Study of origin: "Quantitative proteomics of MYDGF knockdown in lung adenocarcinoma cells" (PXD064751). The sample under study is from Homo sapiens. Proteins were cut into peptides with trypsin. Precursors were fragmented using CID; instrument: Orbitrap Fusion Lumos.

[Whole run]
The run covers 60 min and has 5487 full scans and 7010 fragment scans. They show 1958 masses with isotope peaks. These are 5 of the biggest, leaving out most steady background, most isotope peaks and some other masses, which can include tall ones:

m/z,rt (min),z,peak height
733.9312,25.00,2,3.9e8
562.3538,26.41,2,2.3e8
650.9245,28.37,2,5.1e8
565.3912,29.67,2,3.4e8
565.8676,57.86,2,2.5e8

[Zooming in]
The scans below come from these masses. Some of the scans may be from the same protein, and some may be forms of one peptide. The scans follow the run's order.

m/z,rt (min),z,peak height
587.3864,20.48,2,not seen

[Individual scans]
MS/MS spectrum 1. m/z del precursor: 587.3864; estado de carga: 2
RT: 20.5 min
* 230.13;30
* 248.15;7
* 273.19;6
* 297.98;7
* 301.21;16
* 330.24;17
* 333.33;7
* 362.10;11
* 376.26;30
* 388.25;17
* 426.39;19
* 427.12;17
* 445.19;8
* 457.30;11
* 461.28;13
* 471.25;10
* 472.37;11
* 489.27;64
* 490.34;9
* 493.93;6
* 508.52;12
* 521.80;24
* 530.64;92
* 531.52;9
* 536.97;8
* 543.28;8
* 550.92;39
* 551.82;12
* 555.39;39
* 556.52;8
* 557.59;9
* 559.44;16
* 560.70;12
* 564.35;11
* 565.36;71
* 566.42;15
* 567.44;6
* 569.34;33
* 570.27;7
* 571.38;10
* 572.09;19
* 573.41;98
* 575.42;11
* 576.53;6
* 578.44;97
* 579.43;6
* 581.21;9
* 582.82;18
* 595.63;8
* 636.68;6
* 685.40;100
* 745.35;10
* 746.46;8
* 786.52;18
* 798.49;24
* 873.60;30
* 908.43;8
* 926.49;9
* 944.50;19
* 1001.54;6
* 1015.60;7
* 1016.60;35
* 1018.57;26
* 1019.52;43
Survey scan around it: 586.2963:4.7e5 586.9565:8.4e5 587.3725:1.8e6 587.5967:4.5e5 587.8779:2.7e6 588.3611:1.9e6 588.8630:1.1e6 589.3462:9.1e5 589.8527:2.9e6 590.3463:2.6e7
Best candidate: [+229.1629]-ASTPVLK[+229.1629], probability 95%
From: Transducin-like enhancer protein 1 (TLE1, Q04724)
Annotation: 301.21 [b1+], 376.26 [y1+], 388.25 [b2+], 461.28 [a3+], 489.27 [b3+], 571.38 [y3-NH3+], 685.40 [b5+], 786.52 [y5+], 798.49 [b6+]

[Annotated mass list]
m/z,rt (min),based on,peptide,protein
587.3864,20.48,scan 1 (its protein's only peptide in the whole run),[+229.1629]-ASTPVLK[+229.1629],TLE1 (rests on one peptide)